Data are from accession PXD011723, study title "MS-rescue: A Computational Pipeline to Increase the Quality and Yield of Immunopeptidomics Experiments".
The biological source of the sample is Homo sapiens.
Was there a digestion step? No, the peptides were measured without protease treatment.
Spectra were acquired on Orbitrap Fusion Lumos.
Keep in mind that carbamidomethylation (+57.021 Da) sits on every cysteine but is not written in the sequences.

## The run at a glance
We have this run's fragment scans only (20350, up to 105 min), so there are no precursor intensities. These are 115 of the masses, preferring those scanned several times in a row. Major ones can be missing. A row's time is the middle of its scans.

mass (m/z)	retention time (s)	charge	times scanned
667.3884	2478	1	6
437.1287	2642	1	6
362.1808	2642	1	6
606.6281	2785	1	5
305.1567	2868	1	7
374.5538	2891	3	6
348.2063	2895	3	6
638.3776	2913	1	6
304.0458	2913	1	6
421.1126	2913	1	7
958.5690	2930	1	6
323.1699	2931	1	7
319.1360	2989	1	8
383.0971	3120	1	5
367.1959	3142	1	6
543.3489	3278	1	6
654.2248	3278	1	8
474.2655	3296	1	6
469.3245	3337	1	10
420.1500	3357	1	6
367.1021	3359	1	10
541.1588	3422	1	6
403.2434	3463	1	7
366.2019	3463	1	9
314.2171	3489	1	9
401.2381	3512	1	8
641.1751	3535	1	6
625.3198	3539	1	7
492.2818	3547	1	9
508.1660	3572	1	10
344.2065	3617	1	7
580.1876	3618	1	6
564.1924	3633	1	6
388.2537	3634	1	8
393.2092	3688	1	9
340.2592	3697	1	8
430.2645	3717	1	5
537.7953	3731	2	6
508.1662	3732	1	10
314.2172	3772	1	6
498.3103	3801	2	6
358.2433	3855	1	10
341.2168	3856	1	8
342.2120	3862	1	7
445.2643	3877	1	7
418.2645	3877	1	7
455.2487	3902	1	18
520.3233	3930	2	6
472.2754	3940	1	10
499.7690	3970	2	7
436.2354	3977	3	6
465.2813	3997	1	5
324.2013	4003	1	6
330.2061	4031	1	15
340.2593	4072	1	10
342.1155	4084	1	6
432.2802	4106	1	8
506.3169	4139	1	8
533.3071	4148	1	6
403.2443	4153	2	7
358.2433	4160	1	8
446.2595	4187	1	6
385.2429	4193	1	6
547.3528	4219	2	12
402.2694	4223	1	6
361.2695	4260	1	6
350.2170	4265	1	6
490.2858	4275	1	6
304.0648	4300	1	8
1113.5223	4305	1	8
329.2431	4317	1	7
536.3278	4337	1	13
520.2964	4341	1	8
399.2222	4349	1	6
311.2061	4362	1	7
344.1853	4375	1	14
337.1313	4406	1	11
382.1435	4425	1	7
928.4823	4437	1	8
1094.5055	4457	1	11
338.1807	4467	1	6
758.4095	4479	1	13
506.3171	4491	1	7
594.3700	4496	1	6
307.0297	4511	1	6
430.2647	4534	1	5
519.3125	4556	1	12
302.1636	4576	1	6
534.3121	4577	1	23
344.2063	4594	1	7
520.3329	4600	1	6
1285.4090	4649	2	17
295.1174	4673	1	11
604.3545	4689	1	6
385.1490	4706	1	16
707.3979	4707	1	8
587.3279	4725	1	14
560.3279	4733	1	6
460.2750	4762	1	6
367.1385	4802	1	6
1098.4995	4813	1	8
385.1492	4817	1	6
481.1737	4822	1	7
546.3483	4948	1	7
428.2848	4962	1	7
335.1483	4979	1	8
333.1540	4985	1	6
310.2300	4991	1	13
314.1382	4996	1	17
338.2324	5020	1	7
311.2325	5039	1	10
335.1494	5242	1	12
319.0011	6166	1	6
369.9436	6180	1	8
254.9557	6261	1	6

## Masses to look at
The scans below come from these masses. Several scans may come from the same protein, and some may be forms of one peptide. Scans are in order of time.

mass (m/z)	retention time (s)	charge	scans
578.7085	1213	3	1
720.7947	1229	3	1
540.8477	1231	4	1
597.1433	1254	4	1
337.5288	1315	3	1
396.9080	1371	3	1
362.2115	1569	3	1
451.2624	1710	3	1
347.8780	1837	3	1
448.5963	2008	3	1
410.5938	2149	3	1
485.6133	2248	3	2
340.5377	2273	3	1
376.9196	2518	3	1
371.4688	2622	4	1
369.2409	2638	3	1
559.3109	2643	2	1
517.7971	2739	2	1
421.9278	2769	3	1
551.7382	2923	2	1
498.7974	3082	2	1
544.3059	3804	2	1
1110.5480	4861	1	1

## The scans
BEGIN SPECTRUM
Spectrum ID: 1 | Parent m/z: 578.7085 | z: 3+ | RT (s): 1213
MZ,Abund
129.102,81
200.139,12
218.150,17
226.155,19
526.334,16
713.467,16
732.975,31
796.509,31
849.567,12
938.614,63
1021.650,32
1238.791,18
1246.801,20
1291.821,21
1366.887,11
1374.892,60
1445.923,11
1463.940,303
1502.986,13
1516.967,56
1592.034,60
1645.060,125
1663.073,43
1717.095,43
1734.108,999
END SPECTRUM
Best hit: AAKPKTAKPKAAKPKKA
How sure: near certain, 98%
Assignments: {"y2-H2O": 200.139, "y2": 218.150, "int PKTAK": 526.334, "y7": 713.467, "b8": 796.509, "y9": 938.614, "b10": 1021.650, "y12": 1238.791, "b13": 1291.821, "y13": 1366.887, "y14-H2O": 1445.923, "y14": 1463.940, "b15": 1516.967, "y15": 1592.034, "b16": 1645.060, "y16": 1663.073, "p": 1734.108}

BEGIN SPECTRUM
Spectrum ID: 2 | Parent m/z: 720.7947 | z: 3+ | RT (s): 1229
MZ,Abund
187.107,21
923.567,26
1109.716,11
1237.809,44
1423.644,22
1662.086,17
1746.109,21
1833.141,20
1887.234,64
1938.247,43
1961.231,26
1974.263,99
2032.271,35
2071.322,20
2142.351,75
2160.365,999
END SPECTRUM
Best hit: KAKSPKKAKAAKPKKAPKSPA
How sure: near certain, 99%
Assignments: {"y2": 187.107, "y9": 923.567, "b11": 1109.716, "b12": 1237.809, "b16": 1662.086, "y17": 1746.109, "y18": 1833.141, "b18": 1887.234, "y19": 1961.231, "b19": 1974.263, "y20": 2032.271, "b20": 2071.322, "p": 2160.365}

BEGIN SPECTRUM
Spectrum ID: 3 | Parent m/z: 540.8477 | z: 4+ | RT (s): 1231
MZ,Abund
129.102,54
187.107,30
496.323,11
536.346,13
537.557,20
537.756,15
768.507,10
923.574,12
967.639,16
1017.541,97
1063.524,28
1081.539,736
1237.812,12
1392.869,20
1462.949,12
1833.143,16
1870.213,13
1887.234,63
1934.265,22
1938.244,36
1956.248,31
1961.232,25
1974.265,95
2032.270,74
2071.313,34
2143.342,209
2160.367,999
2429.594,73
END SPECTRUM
The same neutral mass as scan 2, at another charge and at about the same time. Recurring here: that scan's b18, b19, b20, y2, y9, y18, y19 and y20.
Best hit: KAKSPKKAKAAKPKKAPKSPA
How sure: near certain, 99%
Assignments: {"y2": 187.107, "p-H2O(4+)": 536.346, "b7": 768.507, "y9": 923.574, "b9": 967.639, "b12": 1237.812, "y14": 1392.869, "b14": 1462.949, "y18": 1833.143, "b18-NH3": 1870.213, "b18": 1887.234, "b19-H2O": 1956.248, "y19": 1961.232, "b19": 1974.265, "y20": 2032.270, "b20": 2071.313, "p": 2160.367}

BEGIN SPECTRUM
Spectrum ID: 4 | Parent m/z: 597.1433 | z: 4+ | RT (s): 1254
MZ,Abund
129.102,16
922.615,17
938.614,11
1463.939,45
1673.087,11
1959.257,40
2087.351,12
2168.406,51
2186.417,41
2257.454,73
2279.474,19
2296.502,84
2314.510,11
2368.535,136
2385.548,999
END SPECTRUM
Relative to scan 1, this peptide measures about 651.44 Da heavier. Recurring here: scan 1's y9 and y14. Moved by the same mass: that scan's b10 to 1673.087 (b16 here), b15 to 2168.406 (b21 here), b16 to 2296.502 (b22 here).
Best hit: KAVKPKAAKPKTAKPKAAKPKKA
How sure: very likely, 90%
Assignments: {"b9": 922.615, "y9": 938.614, "y14": 1463.939, "b16": 1673.087, "y19": 1959.257, "y20": 2087.351, "b21": 2168.406, "y21": 2186.417, "y22": 2257.454, "b22-NH3": 2279.474, "b22": 2296.502, "p": 2385.548}

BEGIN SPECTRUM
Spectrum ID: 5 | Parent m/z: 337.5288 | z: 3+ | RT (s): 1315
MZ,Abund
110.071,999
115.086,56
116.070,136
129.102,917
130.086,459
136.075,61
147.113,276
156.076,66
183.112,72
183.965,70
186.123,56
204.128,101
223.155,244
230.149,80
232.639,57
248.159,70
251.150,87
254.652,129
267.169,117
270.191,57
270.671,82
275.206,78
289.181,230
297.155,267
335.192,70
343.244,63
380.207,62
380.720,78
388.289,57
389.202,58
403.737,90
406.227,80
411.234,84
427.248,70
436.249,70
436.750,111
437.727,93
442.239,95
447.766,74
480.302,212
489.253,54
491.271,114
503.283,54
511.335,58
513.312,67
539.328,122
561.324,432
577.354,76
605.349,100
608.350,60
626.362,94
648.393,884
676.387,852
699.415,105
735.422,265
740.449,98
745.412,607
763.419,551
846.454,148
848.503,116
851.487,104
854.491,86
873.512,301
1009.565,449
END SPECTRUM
Best hit: HIRTPASTK
How sure: near certain, 99%
Assignments: {"Imm-H": 110.071, "y2-NH3(2+)": 116.070, "y1-H2O": 129.102, "y1-NH3": 130.086, "y1": 147.113, "b3(2+)": 204.128, "a2": 223.155, "y2-H2O": 230.149, "y2": 248.159, "b2": 251.150, "b4(2+)": 254.652, "int IR": 270.191, "y3": 335.192, "y7(2+)": 380.720, "y4-NH3": 389.202, "y4": 406.227, "b4-NH3": 491.271, "y5": 503.283, "a5": 577.354, "b5": 605.349, "a6": 648.393, "b6": 676.387, "a7": 735.422, "b7-H2O": 745.412, "b7": 763.419, "b8-H2O": 846.454, "y8": 873.512}

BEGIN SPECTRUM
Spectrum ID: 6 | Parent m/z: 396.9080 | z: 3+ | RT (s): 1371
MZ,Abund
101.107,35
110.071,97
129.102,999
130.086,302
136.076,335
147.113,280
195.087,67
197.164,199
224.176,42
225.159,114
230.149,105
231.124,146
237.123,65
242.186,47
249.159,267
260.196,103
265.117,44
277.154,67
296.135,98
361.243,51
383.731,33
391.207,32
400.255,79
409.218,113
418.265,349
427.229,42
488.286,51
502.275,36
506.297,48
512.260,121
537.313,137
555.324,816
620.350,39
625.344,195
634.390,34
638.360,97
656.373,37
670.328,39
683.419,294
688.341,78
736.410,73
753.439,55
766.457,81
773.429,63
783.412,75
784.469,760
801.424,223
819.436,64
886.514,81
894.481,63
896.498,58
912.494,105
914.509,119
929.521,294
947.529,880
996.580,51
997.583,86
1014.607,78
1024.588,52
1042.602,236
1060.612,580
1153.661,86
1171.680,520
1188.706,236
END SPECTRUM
Best hit: KLYTKHGTLK
How sure: near certain, 99%
Assignments: {"a1": 101.107, "Imm-H": 110.071, "y1-H2O": 129.102, "y1-NH3": 130.086, "Imm-Y": 136.076, "y1": 147.113, "int HG": 195.087, "b2-H2O": 224.176, "b2-NH3": 225.159, "int TK": 230.149, "int YT-CO": 237.123, "b2": 242.186, "int LY-CO": 249.159, "y2": 260.196, "int YT": 265.117, "int LY": 277.154, "int HGT": 296.135, "y3": 361.243, "y7-H2O(2+)": 383.731, "y4-H2O": 400.255, "int HGTL": 409.218, "y4": 418.265, "b4-H2O": 488.286, "b4": 506.297, "y5-H2O": 537.313, "y5": 555.324, "b5": 634.390, "y6": 683.419, "b6-H2O": 753.439, "y7-H2O": 766.457, "y7": 784.469, "b8-NH3": 912.494, "b8": 929.521, "y8": 947.529, "a9": 1014.607, "b9-H2O": 1024.588, "b9": 1042.602, "y9": 1060.612, "p": 1188.706}

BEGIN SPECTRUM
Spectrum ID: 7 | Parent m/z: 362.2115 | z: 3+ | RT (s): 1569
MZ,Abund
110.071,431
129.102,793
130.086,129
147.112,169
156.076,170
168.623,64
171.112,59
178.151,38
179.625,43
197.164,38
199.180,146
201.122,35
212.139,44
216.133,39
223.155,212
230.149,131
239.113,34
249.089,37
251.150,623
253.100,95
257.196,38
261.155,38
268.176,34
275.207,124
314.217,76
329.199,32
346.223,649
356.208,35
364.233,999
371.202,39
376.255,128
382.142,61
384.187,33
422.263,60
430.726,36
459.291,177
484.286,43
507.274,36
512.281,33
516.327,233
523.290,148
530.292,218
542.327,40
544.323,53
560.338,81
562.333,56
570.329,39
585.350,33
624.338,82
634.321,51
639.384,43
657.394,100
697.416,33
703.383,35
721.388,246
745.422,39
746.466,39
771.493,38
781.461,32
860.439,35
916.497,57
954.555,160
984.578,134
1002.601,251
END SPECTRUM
Best hit: HLIPTM[Oxidation]TKK
How sure: near certain, 99%
Assignments: {"Imm-H": 110.071, "y1-H2O": 129.102, "y1-NH3": 130.086, "y1": 147.112, "y3-H2O(2+)": 179.625, "int TK-H2O": 212.139, "a2": 223.155, "int TK": 230.149, "int TM[Oxidation]": 249.089, "b2": 251.150, "y2-H2O": 257.196, "y2": 275.207, "b3-H2O": 346.223, "p-H2O(3+)": 356.208, "b3": 364.233, "y3": 376.255, "y4-CH4SO": 459.291, "y4": 523.290, "b5-H2O": 544.323, "y5-CH4SO": 560.338, "b5": 562.333, "y5": 624.338, "y6-CH4SO": 657.394, "y6-H2O": 703.383, "y6": 721.388}

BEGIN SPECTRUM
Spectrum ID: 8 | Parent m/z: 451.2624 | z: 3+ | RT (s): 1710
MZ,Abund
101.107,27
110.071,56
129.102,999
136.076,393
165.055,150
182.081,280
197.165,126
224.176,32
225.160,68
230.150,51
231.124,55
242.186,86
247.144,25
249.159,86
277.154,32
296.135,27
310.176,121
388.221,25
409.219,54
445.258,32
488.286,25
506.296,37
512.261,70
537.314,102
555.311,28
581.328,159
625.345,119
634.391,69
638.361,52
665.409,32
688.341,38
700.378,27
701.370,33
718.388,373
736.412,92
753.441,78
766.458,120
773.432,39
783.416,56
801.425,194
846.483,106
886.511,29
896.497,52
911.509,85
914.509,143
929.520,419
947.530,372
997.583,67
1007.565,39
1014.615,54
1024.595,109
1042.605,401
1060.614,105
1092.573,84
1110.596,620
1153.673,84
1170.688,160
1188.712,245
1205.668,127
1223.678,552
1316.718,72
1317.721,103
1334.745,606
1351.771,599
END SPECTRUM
Relative to scan 6, the neutral mass is about 163.06 Da heavier. Shared peaks include that scan's b2, b4, b5, b8 and b9. Moved by the same mass: scan 6's y1 to 310.176 (y2 here), y4 to 581.328 (y5 here), y5 to 718.388 (y6 here), y6 to 846.483 (y7 here), y7 to 947.530 (y8 here).
Best hit: KLYTKHGTLKY
How sure: near certain, 99%
Assignments: {"a1": 101.107, "Imm-H": 110.071, "Imm-Y": 136.076, "y1": 182.081, "b2-H2O": 224.176, "b2-NH3": 225.160, "int TK": 230.150, "b2": 242.186, "int LY-CO": 249.159, "int LY": 277.154, "int HGT": 296.135, "y2": 310.176, "b3-NH3": 388.221, "int HGTL": 409.219, "p-H2O(3+)": 445.258, "b4-H2O": 488.286, "b4": 506.296, "y5": 581.328, "b5": 634.391, "y6-H2O": 700.378, "y6": 718.388, "b6-H2O": 753.441, "y7": 846.483, "b8-H2O": 911.509, "b8": 929.520, "y8": 947.530, "a9": 1014.615, "b9-H2O": 1024.595, "b9": 1042.605, "y9-H2O": 1092.573, "y9": 1110.596, "b10-NH3": 1153.673, "b10": 1170.688, "y10-H2O": 1205.668, "y10": 1223.678, "p": 1351.771}

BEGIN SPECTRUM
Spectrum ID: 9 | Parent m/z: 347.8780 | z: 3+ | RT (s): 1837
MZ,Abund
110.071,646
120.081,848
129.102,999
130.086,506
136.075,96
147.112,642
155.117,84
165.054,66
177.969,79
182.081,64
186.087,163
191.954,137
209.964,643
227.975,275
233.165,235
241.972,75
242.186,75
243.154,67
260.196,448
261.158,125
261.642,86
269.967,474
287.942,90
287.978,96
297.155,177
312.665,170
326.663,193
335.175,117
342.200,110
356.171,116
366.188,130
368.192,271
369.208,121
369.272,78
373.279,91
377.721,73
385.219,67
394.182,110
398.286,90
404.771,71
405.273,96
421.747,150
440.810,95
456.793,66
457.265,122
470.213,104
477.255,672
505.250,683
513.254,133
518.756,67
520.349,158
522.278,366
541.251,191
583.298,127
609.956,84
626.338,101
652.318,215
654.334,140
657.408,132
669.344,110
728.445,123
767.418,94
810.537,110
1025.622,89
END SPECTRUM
Best hit: KANAHFILK
How sure: near certain, 99%
Assignments: {"Imm-H": 110.071, "Imm-F": 120.081, "y1-H2O": 129.102, "y1-NH3": 130.086, "y1": 147.112, "int AN": 186.087, "int FI-CO": 233.165, "y2-H2O": 242.186, "y2": 260.196, "int FI": 261.158, "b5(2+)": 261.642, "b3-NH3": 297.155, "b6-NH3(2+)": 326.663, "b6(2+)": 335.175, "p-NH3(3+)": 342.200, "int AHF": 356.171, "b4-NH3": 368.192, "y3": 373.279, "b4": 385.219, "int ANAH": 394.182, "y7(2+)": 421.747, "y8(2+)": 457.265, "int NAHF": 470.213, "b5-NH3": 505.250, "y4": 520.349, "b5": 522.278, "b6-NH3": 652.318, "y5": 657.408, "b6": 669.344, "y6": 728.445}

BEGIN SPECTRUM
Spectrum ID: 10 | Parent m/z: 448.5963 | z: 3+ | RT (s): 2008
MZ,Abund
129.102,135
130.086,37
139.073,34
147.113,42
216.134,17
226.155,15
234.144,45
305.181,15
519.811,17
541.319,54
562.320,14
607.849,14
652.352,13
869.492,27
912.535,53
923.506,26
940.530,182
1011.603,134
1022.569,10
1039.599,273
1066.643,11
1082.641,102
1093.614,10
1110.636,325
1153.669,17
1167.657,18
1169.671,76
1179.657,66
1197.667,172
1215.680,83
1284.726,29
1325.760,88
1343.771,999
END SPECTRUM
Best hit: RIRDQLSAVASK
How sure: near certain, 99%
Assignments: {"y1-H2O": 129.102, "y1-NH3": 130.086, "y1": 147.113, "y2-H2O": 216.134, "y2": 234.144, "y3": 305.181, "b4": 541.319, "y6": 562.320, "b5-NH3": 652.352, "b7": 869.492, "a8": 912.535, "b8-NH3": 923.506, "b8": 940.530, "a9": 1011.603, "b9-NH3": 1022.569, "b9": 1039.599, "a10": 1082.641, "b10-NH3": 1093.614, "b10": 1110.636, "y11-H2O": 1169.671, "b11-H2O": 1179.657, "b11": 1197.667, "p": 1343.771}

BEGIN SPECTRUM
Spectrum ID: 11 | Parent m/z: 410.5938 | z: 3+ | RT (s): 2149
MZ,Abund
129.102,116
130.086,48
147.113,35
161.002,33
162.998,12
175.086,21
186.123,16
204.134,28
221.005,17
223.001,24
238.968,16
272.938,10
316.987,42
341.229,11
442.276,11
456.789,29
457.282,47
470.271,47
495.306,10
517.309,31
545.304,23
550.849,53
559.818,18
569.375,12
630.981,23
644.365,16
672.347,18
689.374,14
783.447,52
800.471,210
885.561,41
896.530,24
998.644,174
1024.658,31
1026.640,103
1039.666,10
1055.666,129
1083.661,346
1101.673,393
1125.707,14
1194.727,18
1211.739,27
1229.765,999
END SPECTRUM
Best hit: STRSIVRIIGK
How sure: near certain, 99%
Assignments: {"y1-H2O": 129.102, "y1-NH3": 130.086, "y1": 147.113, "y2-H2O": 186.123, "y2": 204.134, "b8(2+)": 457.282, "a5": 517.309, "b5": 545.304, "y5-NH3": 569.375, "b7-NH3": 783.447, "b7": 800.471, "b8-NH3": 896.530, "a9": 998.644, "y9-NH3": 1024.658, "b9": 1026.640, "a10": 1055.666, "b10": 1083.661, "y10-NH3": 1125.707, "p": 1229.765}

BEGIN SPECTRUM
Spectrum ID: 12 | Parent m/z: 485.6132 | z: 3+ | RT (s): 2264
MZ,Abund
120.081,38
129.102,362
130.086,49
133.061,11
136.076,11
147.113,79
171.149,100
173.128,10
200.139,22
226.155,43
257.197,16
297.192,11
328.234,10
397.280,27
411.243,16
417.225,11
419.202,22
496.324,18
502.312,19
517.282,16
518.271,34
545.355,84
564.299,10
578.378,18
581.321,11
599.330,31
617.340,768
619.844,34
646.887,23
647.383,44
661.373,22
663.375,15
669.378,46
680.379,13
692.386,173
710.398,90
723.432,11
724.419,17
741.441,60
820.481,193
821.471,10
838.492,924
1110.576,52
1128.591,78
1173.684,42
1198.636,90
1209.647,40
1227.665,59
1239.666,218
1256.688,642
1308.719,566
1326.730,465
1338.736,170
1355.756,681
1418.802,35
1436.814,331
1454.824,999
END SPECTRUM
Best hit: VVFRDPYRFKK
How sure: near certain, 99%
Assignments: {"Imm-F": 120.081, "y1-H2O": 129.102, "y1-NH3": 130.086, "Imm-Y": 136.076, "y1": 147.113, "a2": 171.149, "y2-H2O": 257.197, "int PYR": 417.225, "int FRD": 419.202, "b4": 502.312, "b8(2+)": 517.282, "int VFRD": 518.271, "y4": 578.378, "b5-H2O": 599.330, "b5": 617.340, "y9-H2O(2+)": 619.844, "y10-H2O(2+)": 669.378, "int PYRFK": 692.386, "y5-NH3": 724.419, "y5": 741.441, "y6-NH3": 821.471, "y6": 838.492, "y9-NH3": 1239.666, "y9": 1256.688, "b10": 1308.719, "y10-NH3": 1338.736, "y10": 1355.756, "p": 1454.824}

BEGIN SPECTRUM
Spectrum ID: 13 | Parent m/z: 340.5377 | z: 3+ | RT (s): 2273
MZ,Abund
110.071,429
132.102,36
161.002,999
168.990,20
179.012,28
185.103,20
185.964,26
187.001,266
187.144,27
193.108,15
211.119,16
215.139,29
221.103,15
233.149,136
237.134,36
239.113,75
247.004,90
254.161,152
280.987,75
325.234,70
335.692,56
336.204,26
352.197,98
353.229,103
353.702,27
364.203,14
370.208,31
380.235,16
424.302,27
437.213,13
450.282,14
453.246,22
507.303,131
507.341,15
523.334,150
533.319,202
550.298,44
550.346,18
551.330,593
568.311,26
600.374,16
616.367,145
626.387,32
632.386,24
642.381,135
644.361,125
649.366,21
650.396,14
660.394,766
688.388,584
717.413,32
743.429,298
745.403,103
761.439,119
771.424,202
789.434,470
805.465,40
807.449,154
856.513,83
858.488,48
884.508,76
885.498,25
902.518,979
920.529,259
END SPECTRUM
Best hit: VPRVPTHTL
How sure: near certain, 99%
Assignments: {"Imm-H": 110.071, "y1": 132.102, "y2-H2O": 215.139, "y2": 233.149, "a3": 325.234, "b3-NH3": 336.204, "y3-H2O": 352.197, "b3": 353.229, "y3": 370.208, "int PTHT": 437.213, "int PRVP": 450.282, "y4-H2O": 453.246, "y5-H2O": 550.298, "int PRVPT": 551.330, "y5": 568.311, "b6-H2O": 632.386, "y6-H2O": 649.366, "b6": 650.396, "int PRVPTH": 688.388, "y7-H2O": 805.465, "y8-H2O": 902.518, "y8": 920.529}

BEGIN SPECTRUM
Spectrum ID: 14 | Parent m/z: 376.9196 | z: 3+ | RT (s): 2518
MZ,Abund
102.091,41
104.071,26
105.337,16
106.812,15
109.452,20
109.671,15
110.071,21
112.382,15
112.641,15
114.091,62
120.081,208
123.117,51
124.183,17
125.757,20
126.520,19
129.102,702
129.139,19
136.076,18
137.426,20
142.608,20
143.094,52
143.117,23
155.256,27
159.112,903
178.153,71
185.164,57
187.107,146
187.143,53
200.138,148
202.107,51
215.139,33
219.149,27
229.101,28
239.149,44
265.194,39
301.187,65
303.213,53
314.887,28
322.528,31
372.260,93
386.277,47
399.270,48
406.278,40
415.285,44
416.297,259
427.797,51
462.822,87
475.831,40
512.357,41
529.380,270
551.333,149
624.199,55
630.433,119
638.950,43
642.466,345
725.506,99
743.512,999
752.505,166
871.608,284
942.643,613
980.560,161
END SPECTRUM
Best hit: SVAKTILKRL
How sure: near certain, 99%
Assignments: {"y1-H2O": 114.091, "a2": 159.112, "b2": 187.107, "int TI-CO": 187.143, "y3-NH3(2+)": 200.138, "int TI": 215.139, "y4(2+)": 265.194, "int AKT": 301.187, "y8(3+)": 314.887, "y6(2+)": 372.260, "y3-NH3": 399.270, "y3": 416.297, "y7-NH3(2+)": 427.797, "y8-H2O(2+)": 462.822, "y4-NH3": 512.357, "y4": 529.380, "y5": 642.466, "y6-H2O": 725.506, "y6": 743.512, "y7": 871.608, "y8": 942.643}

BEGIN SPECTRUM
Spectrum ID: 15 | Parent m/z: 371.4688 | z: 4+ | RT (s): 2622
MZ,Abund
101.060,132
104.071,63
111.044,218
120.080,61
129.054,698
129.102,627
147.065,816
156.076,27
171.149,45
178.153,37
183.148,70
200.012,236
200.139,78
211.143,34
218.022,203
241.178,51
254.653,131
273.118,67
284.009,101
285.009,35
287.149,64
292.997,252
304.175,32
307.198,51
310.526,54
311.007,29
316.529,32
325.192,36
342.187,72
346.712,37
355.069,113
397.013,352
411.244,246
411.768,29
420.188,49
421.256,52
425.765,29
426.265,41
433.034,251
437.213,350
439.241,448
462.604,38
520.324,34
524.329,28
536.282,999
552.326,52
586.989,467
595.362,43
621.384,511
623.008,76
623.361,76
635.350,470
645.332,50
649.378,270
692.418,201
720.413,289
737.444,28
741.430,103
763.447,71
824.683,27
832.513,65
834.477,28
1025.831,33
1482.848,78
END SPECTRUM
Best hit: PGRGAPLAKVVFRD
How sure: near certain, 99%
Assignments: {"Imm-F": 120.080, "y2-NH3": 273.118, "b10(3+)": 316.529, "b7(2+)": 325.192, "int GRGA": 342.187, "a5": 411.244, "y3-NH3": 420.188, "y3": 437.213, "b5": 439.241, "y13(3+)": 462.604, "y4": 536.282, "a7": 621.384, "y5": 635.350, "b7": 649.378, "a8": 692.418, "b8": 720.413, "y6": 763.447, "y7": 834.477, "p": 1482.848}

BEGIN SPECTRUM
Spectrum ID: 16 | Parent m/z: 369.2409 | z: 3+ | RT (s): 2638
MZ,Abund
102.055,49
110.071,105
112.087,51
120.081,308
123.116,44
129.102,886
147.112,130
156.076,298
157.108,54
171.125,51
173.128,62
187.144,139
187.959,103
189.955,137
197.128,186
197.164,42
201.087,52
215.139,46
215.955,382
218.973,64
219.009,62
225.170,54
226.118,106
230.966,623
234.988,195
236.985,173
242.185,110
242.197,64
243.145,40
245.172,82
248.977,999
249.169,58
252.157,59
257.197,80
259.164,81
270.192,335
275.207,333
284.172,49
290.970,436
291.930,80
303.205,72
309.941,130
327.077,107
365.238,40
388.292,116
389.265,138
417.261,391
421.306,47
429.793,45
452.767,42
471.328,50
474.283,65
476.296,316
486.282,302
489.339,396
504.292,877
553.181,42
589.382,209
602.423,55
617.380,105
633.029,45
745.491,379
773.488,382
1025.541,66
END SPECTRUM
Best hit: RLFSLTLKK
How sure: near certain, 99%
Assignments: {"Imm-R-NH3": 112.087, "Imm-F": 120.081, "y1-H2O": 129.102, "y1": 147.112, "a2": 242.197, "y4(2+)": 245.172, "y2-H2O": 257.197, "b2": 270.192, "y2": 275.207, "y3": 388.292, "a3": 389.265, "b3": 417.261, "y4-H2O": 471.328, "a4": 476.296, "b4-H2O": 486.282, "y4": 489.339, "b4": 504.292, "a5": 589.382, "y5": 602.423, "b5": 617.380}

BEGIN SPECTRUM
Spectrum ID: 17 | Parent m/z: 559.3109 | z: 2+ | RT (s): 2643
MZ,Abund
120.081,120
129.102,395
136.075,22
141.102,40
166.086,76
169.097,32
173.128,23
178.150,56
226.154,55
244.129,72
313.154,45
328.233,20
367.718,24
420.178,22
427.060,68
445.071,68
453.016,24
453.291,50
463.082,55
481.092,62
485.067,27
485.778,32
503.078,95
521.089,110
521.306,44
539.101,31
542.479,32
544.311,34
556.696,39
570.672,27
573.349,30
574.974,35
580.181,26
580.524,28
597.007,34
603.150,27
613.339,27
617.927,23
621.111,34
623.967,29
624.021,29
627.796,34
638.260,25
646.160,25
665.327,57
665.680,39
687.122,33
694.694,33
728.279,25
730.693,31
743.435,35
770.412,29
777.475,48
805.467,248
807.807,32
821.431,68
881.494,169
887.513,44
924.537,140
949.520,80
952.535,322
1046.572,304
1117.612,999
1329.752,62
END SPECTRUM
Best hit: APKRPPSAFF
How sure: near certain, 99%
Assignments: {"Imm-F": 120.081, "a2": 141.102, "y1": 166.086, "b2": 169.097, "y2": 313.154, "b7(2+)": 367.718, "b4": 453.291, "y6": 665.327, "a8": 777.475, "b8": 805.467, "y7": 821.431, "a9": 924.537, "y8": 949.520, "b9": 952.535, "y9": 1046.572, "p": 1117.612}

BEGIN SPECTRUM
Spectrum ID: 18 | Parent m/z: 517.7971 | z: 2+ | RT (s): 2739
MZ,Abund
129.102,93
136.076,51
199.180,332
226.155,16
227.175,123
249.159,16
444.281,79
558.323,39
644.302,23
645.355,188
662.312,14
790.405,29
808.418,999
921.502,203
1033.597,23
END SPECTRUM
Best hit: LLYSNPTVK
How sure: near certain, 99%
Assignments: {"y1-H2O": 129.102, "Imm-Y": 136.076, "a2": 199.180, "b2": 227.175, "y4": 444.281, "y5": 558.323, "y6": 645.355, "y7-H2O": 790.405, "y7": 808.418, "y8": 921.502}

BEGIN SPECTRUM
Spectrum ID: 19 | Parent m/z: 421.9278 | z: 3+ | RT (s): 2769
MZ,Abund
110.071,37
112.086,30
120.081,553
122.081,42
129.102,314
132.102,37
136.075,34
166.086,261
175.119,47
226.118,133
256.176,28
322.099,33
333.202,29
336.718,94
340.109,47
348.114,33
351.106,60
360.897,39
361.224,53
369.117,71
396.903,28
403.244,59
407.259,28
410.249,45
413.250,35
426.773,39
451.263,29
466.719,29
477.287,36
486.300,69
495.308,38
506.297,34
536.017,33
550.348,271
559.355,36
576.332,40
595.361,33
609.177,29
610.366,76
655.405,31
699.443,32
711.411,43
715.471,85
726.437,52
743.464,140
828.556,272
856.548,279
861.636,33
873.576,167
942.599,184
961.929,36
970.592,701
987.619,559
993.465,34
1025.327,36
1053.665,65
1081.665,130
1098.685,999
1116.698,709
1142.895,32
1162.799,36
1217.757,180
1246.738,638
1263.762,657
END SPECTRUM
Best hit: RVFLRAINKF
How sure: near certain, 99%
Assignments: {"Imm-R-NH3": 112.086, "b2-NH3(2+)": 120.081, "y1": 166.086, "b2": 256.176, "b5(2+)": 336.718, "b3": 403.244, "b8-NH3(2+)": 477.287, "b5-NH3": 655.405, "a6": 715.471, "b6-NH3": 726.437, "b6": 743.464, "a7": 828.556, "b7": 856.548, "a8": 942.599, "b8": 970.592, "b9-NH3": 1081.665, "b9": 1098.685, "p": 1263.762}

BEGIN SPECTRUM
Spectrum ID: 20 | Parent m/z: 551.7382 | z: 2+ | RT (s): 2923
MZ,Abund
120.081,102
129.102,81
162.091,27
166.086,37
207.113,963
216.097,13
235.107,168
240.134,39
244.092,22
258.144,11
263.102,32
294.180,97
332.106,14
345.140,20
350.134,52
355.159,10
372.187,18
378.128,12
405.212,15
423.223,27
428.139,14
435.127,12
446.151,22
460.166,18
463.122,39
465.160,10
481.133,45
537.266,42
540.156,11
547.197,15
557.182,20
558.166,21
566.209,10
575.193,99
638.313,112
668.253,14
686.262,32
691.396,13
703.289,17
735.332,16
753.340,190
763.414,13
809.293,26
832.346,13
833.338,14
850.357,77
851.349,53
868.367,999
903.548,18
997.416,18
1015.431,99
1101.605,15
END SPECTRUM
Best hit: SFDDTNEKF
How sure: near certain, 99%
Assignments: {"Imm-F": 120.081, "y1": 166.086, "a2": 207.113, "int TN": 216.097, "b2": 235.107, "int EK-H2O": 240.134, "int NE": 244.092, "int EK": 258.144, "int FD": 263.102, "y2": 294.180, "int DDT": 332.106, "int TNE": 345.140, "b3": 350.134, "int NEK": 372.187, "int FDD": 378.128, "y3-H2O": 405.212, "y3": 423.223, "int DDTN": 446.151, "int DTNE": 460.166, "b4": 465.160, "y4": 537.266, "b5": 566.209, "y5": 638.313, "y6-H2O": 735.332, "y6": 753.340, "b7": 809.293, "y7-H2O": 850.357, "y7": 868.367, "y8-H2O": 997.416, "y8": 1015.431}

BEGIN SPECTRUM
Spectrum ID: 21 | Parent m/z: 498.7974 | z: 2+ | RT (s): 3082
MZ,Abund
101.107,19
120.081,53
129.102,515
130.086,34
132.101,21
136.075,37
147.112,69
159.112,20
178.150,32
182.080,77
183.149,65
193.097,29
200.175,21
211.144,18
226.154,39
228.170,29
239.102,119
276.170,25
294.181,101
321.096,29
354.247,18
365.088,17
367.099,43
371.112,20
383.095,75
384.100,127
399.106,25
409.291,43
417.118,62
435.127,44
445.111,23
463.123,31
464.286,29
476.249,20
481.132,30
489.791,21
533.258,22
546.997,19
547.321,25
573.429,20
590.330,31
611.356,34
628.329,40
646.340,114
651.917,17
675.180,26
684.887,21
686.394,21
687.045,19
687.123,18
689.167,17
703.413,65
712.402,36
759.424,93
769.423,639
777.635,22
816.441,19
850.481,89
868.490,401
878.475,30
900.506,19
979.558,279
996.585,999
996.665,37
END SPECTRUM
Best hit: KVGTFGIFK
How sure: near certain, 99%
Assignments: {"a1": 101.107, "Imm-F": 120.081, "y1-H2O": 129.102, "y1-NH3": 130.086, "y1": 147.112, "a2": 200.175, "b2-NH3": 211.144, "b2": 228.170, "y2-H2O": 276.170, "y2": 294.181, "y4": 464.286, "p-H2O(2+)": 489.791, "b6": 590.330, "y5": 611.356, "b7": 703.413, "y6": 712.402, "y7": 769.423, "b8": 850.481, "y8": 868.490, "p": 996.585}

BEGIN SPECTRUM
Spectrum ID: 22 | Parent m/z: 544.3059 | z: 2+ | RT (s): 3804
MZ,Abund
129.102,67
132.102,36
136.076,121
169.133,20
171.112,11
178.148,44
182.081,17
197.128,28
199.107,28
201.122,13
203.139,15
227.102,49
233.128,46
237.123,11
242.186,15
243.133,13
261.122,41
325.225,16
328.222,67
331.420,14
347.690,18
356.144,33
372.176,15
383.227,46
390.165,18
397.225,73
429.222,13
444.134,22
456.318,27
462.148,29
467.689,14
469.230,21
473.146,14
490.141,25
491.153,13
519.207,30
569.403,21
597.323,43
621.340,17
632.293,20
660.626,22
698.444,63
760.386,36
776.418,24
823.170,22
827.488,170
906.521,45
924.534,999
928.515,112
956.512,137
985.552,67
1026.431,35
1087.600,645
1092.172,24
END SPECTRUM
Best hit: YPEELKPVL
How sure: near certain, 99%
Assignments: {"y1": 132.102, "Imm-Y": 136.076, "int PV-CO": 169.133, "int PV": 197.128, "int PE-CO": 199.107, "int PE": 227.102, "a2": 233.128, "int LK": 242.186, "int EL": 243.133, "b2": 261.122, "int KPV": 325.225, "y3": 328.222, "int PEE": 356.144, "int EEL": 372.176, "b3": 390.165, "b7(2+)": 429.222, "y4": 456.318, "int PEEL": 469.230, "b4": 519.207, "y5": 569.403, "int PEELK": 597.323, "b5": 632.293, "y6": 698.444, "b6": 760.386, "y7": 827.488, "y8-H2O": 906.521, "y8": 924.534, "a8": 928.515, "b8": 956.512, "p": 1087.600}

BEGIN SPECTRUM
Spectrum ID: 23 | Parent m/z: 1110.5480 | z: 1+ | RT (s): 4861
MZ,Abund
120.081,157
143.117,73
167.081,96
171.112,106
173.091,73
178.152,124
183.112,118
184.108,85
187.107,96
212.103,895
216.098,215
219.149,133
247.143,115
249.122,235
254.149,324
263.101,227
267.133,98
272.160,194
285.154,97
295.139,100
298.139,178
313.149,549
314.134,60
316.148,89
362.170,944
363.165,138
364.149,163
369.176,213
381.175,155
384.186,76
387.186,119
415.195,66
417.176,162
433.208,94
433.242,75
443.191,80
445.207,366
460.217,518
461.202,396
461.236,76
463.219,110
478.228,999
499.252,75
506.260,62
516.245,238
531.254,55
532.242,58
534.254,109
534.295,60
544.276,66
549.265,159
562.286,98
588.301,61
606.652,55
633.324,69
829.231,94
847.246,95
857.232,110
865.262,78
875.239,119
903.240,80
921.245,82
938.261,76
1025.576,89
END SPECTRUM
Best hit: VFDVTAPNTF
How sure: near certain, 99%
Assignments: {"Imm-F": 120.081, "a2": 219.149, "b2": 247.143, "y2-H2O": 249.122, "int VTA-H2O": 254.149, "y2": 267.133, "int VTA": 272.160, "int PNT-H2O": 295.139, "int DVT-H2O": 298.139, "int PNT": 313.149, "int DVT": 316.148, "b3": 362.170, "y3-H2O": 363.165, "y3": 381.175, "int TAPN": 384.186, "int DVTA": 387.186, "a4": 433.242, "y4-H2O": 460.217, "b4": 461.236, "int FDVT": 463.219, "y4": 478.228, "y5-H2O": 531.254, "y5-NH3": 532.242, "a5": 534.295, "b5-H2O": 544.276, "y5": 549.265, "b5": 562.286, "b6": 633.324}

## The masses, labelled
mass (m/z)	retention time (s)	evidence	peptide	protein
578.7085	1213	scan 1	AAKPKTAKPKAAKPKKA	H1-4
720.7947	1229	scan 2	KAKSPKKAKAAKPKKAPKSPA	H1-4
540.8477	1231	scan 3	KAKSPKKAKAAKPKKAPKSPA	H1-4
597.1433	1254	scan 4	KAVKPKAAKPKTAKPKAAKPKKA	H1-4
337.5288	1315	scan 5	HIRTPASTK	ANKHD1
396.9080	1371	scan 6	KLYTKHGTLK	NOMO1 (or a close relative)
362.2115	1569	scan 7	HLIPTM[Oxidation]TKK	FAM136A
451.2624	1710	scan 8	KLYTKHGTLKY	NOMO1 (or a close relative)
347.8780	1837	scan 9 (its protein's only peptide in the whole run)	KANAHFILK	UBR5 (rests on one peptide)
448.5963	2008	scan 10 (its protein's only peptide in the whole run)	RIRDQLSAVASK	COMMD9 (rests on one peptide)
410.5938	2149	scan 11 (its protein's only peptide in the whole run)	STRSIVRIIGK	MTFR2 (rests on one peptide)
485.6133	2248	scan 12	VVFRDPYRFKK	RPL8
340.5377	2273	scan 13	VPRVPTHTL	ANKHD1
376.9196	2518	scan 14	SVAKTILKRL	MOB1A (or a close relative)
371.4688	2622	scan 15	PGRGAPLAKVVFRD	RPL8
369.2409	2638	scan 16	RLFSLTLKK	PACS1
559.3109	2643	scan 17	APKRPPSAFF	HMGB1 (or a close relative)
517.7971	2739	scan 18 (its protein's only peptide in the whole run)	LLYSNPTVK	NUP85 (rests on one peptide)
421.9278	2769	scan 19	RVFLRAINKF	DOCK2
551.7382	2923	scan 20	SFDDTNEKF	ZBED4
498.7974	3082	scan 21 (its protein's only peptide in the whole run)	KVGTFGIFK	RGP1 (rests on one peptide)
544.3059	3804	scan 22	YPEELKPVL	RIF1
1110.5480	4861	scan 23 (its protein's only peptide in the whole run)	VFDVTAPNTF	RAB7A (rests on one peptide)

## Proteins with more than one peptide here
- Scans 1, 2, 3 and 4: 3 peptides of Histone H1.4 (H1-4, P10412). These scans cover residues 169-189 and 192-214 of its 219 residues.
- Scans 5 and 13: 2 peptides of Ankyrin repeat and KH domain-containing protein 1 (ANKHD1, Q8IWZ3). These scans cover residues 715-723 and 1778-1786 of its 2542 residues.
- Scans 6 and 8: 2 peptides of BOS complex subunit NOMO1 (NOMO1, Q15155). These scans cover residues 57-67 of its 1222 residues. Each could also come from a close relative.
- Scans 12 and 15: 2 peptides of Large ribosomal subunit protein uL2 (RPL8, P62917). These scans cover residues 52-71 of its 257 residues.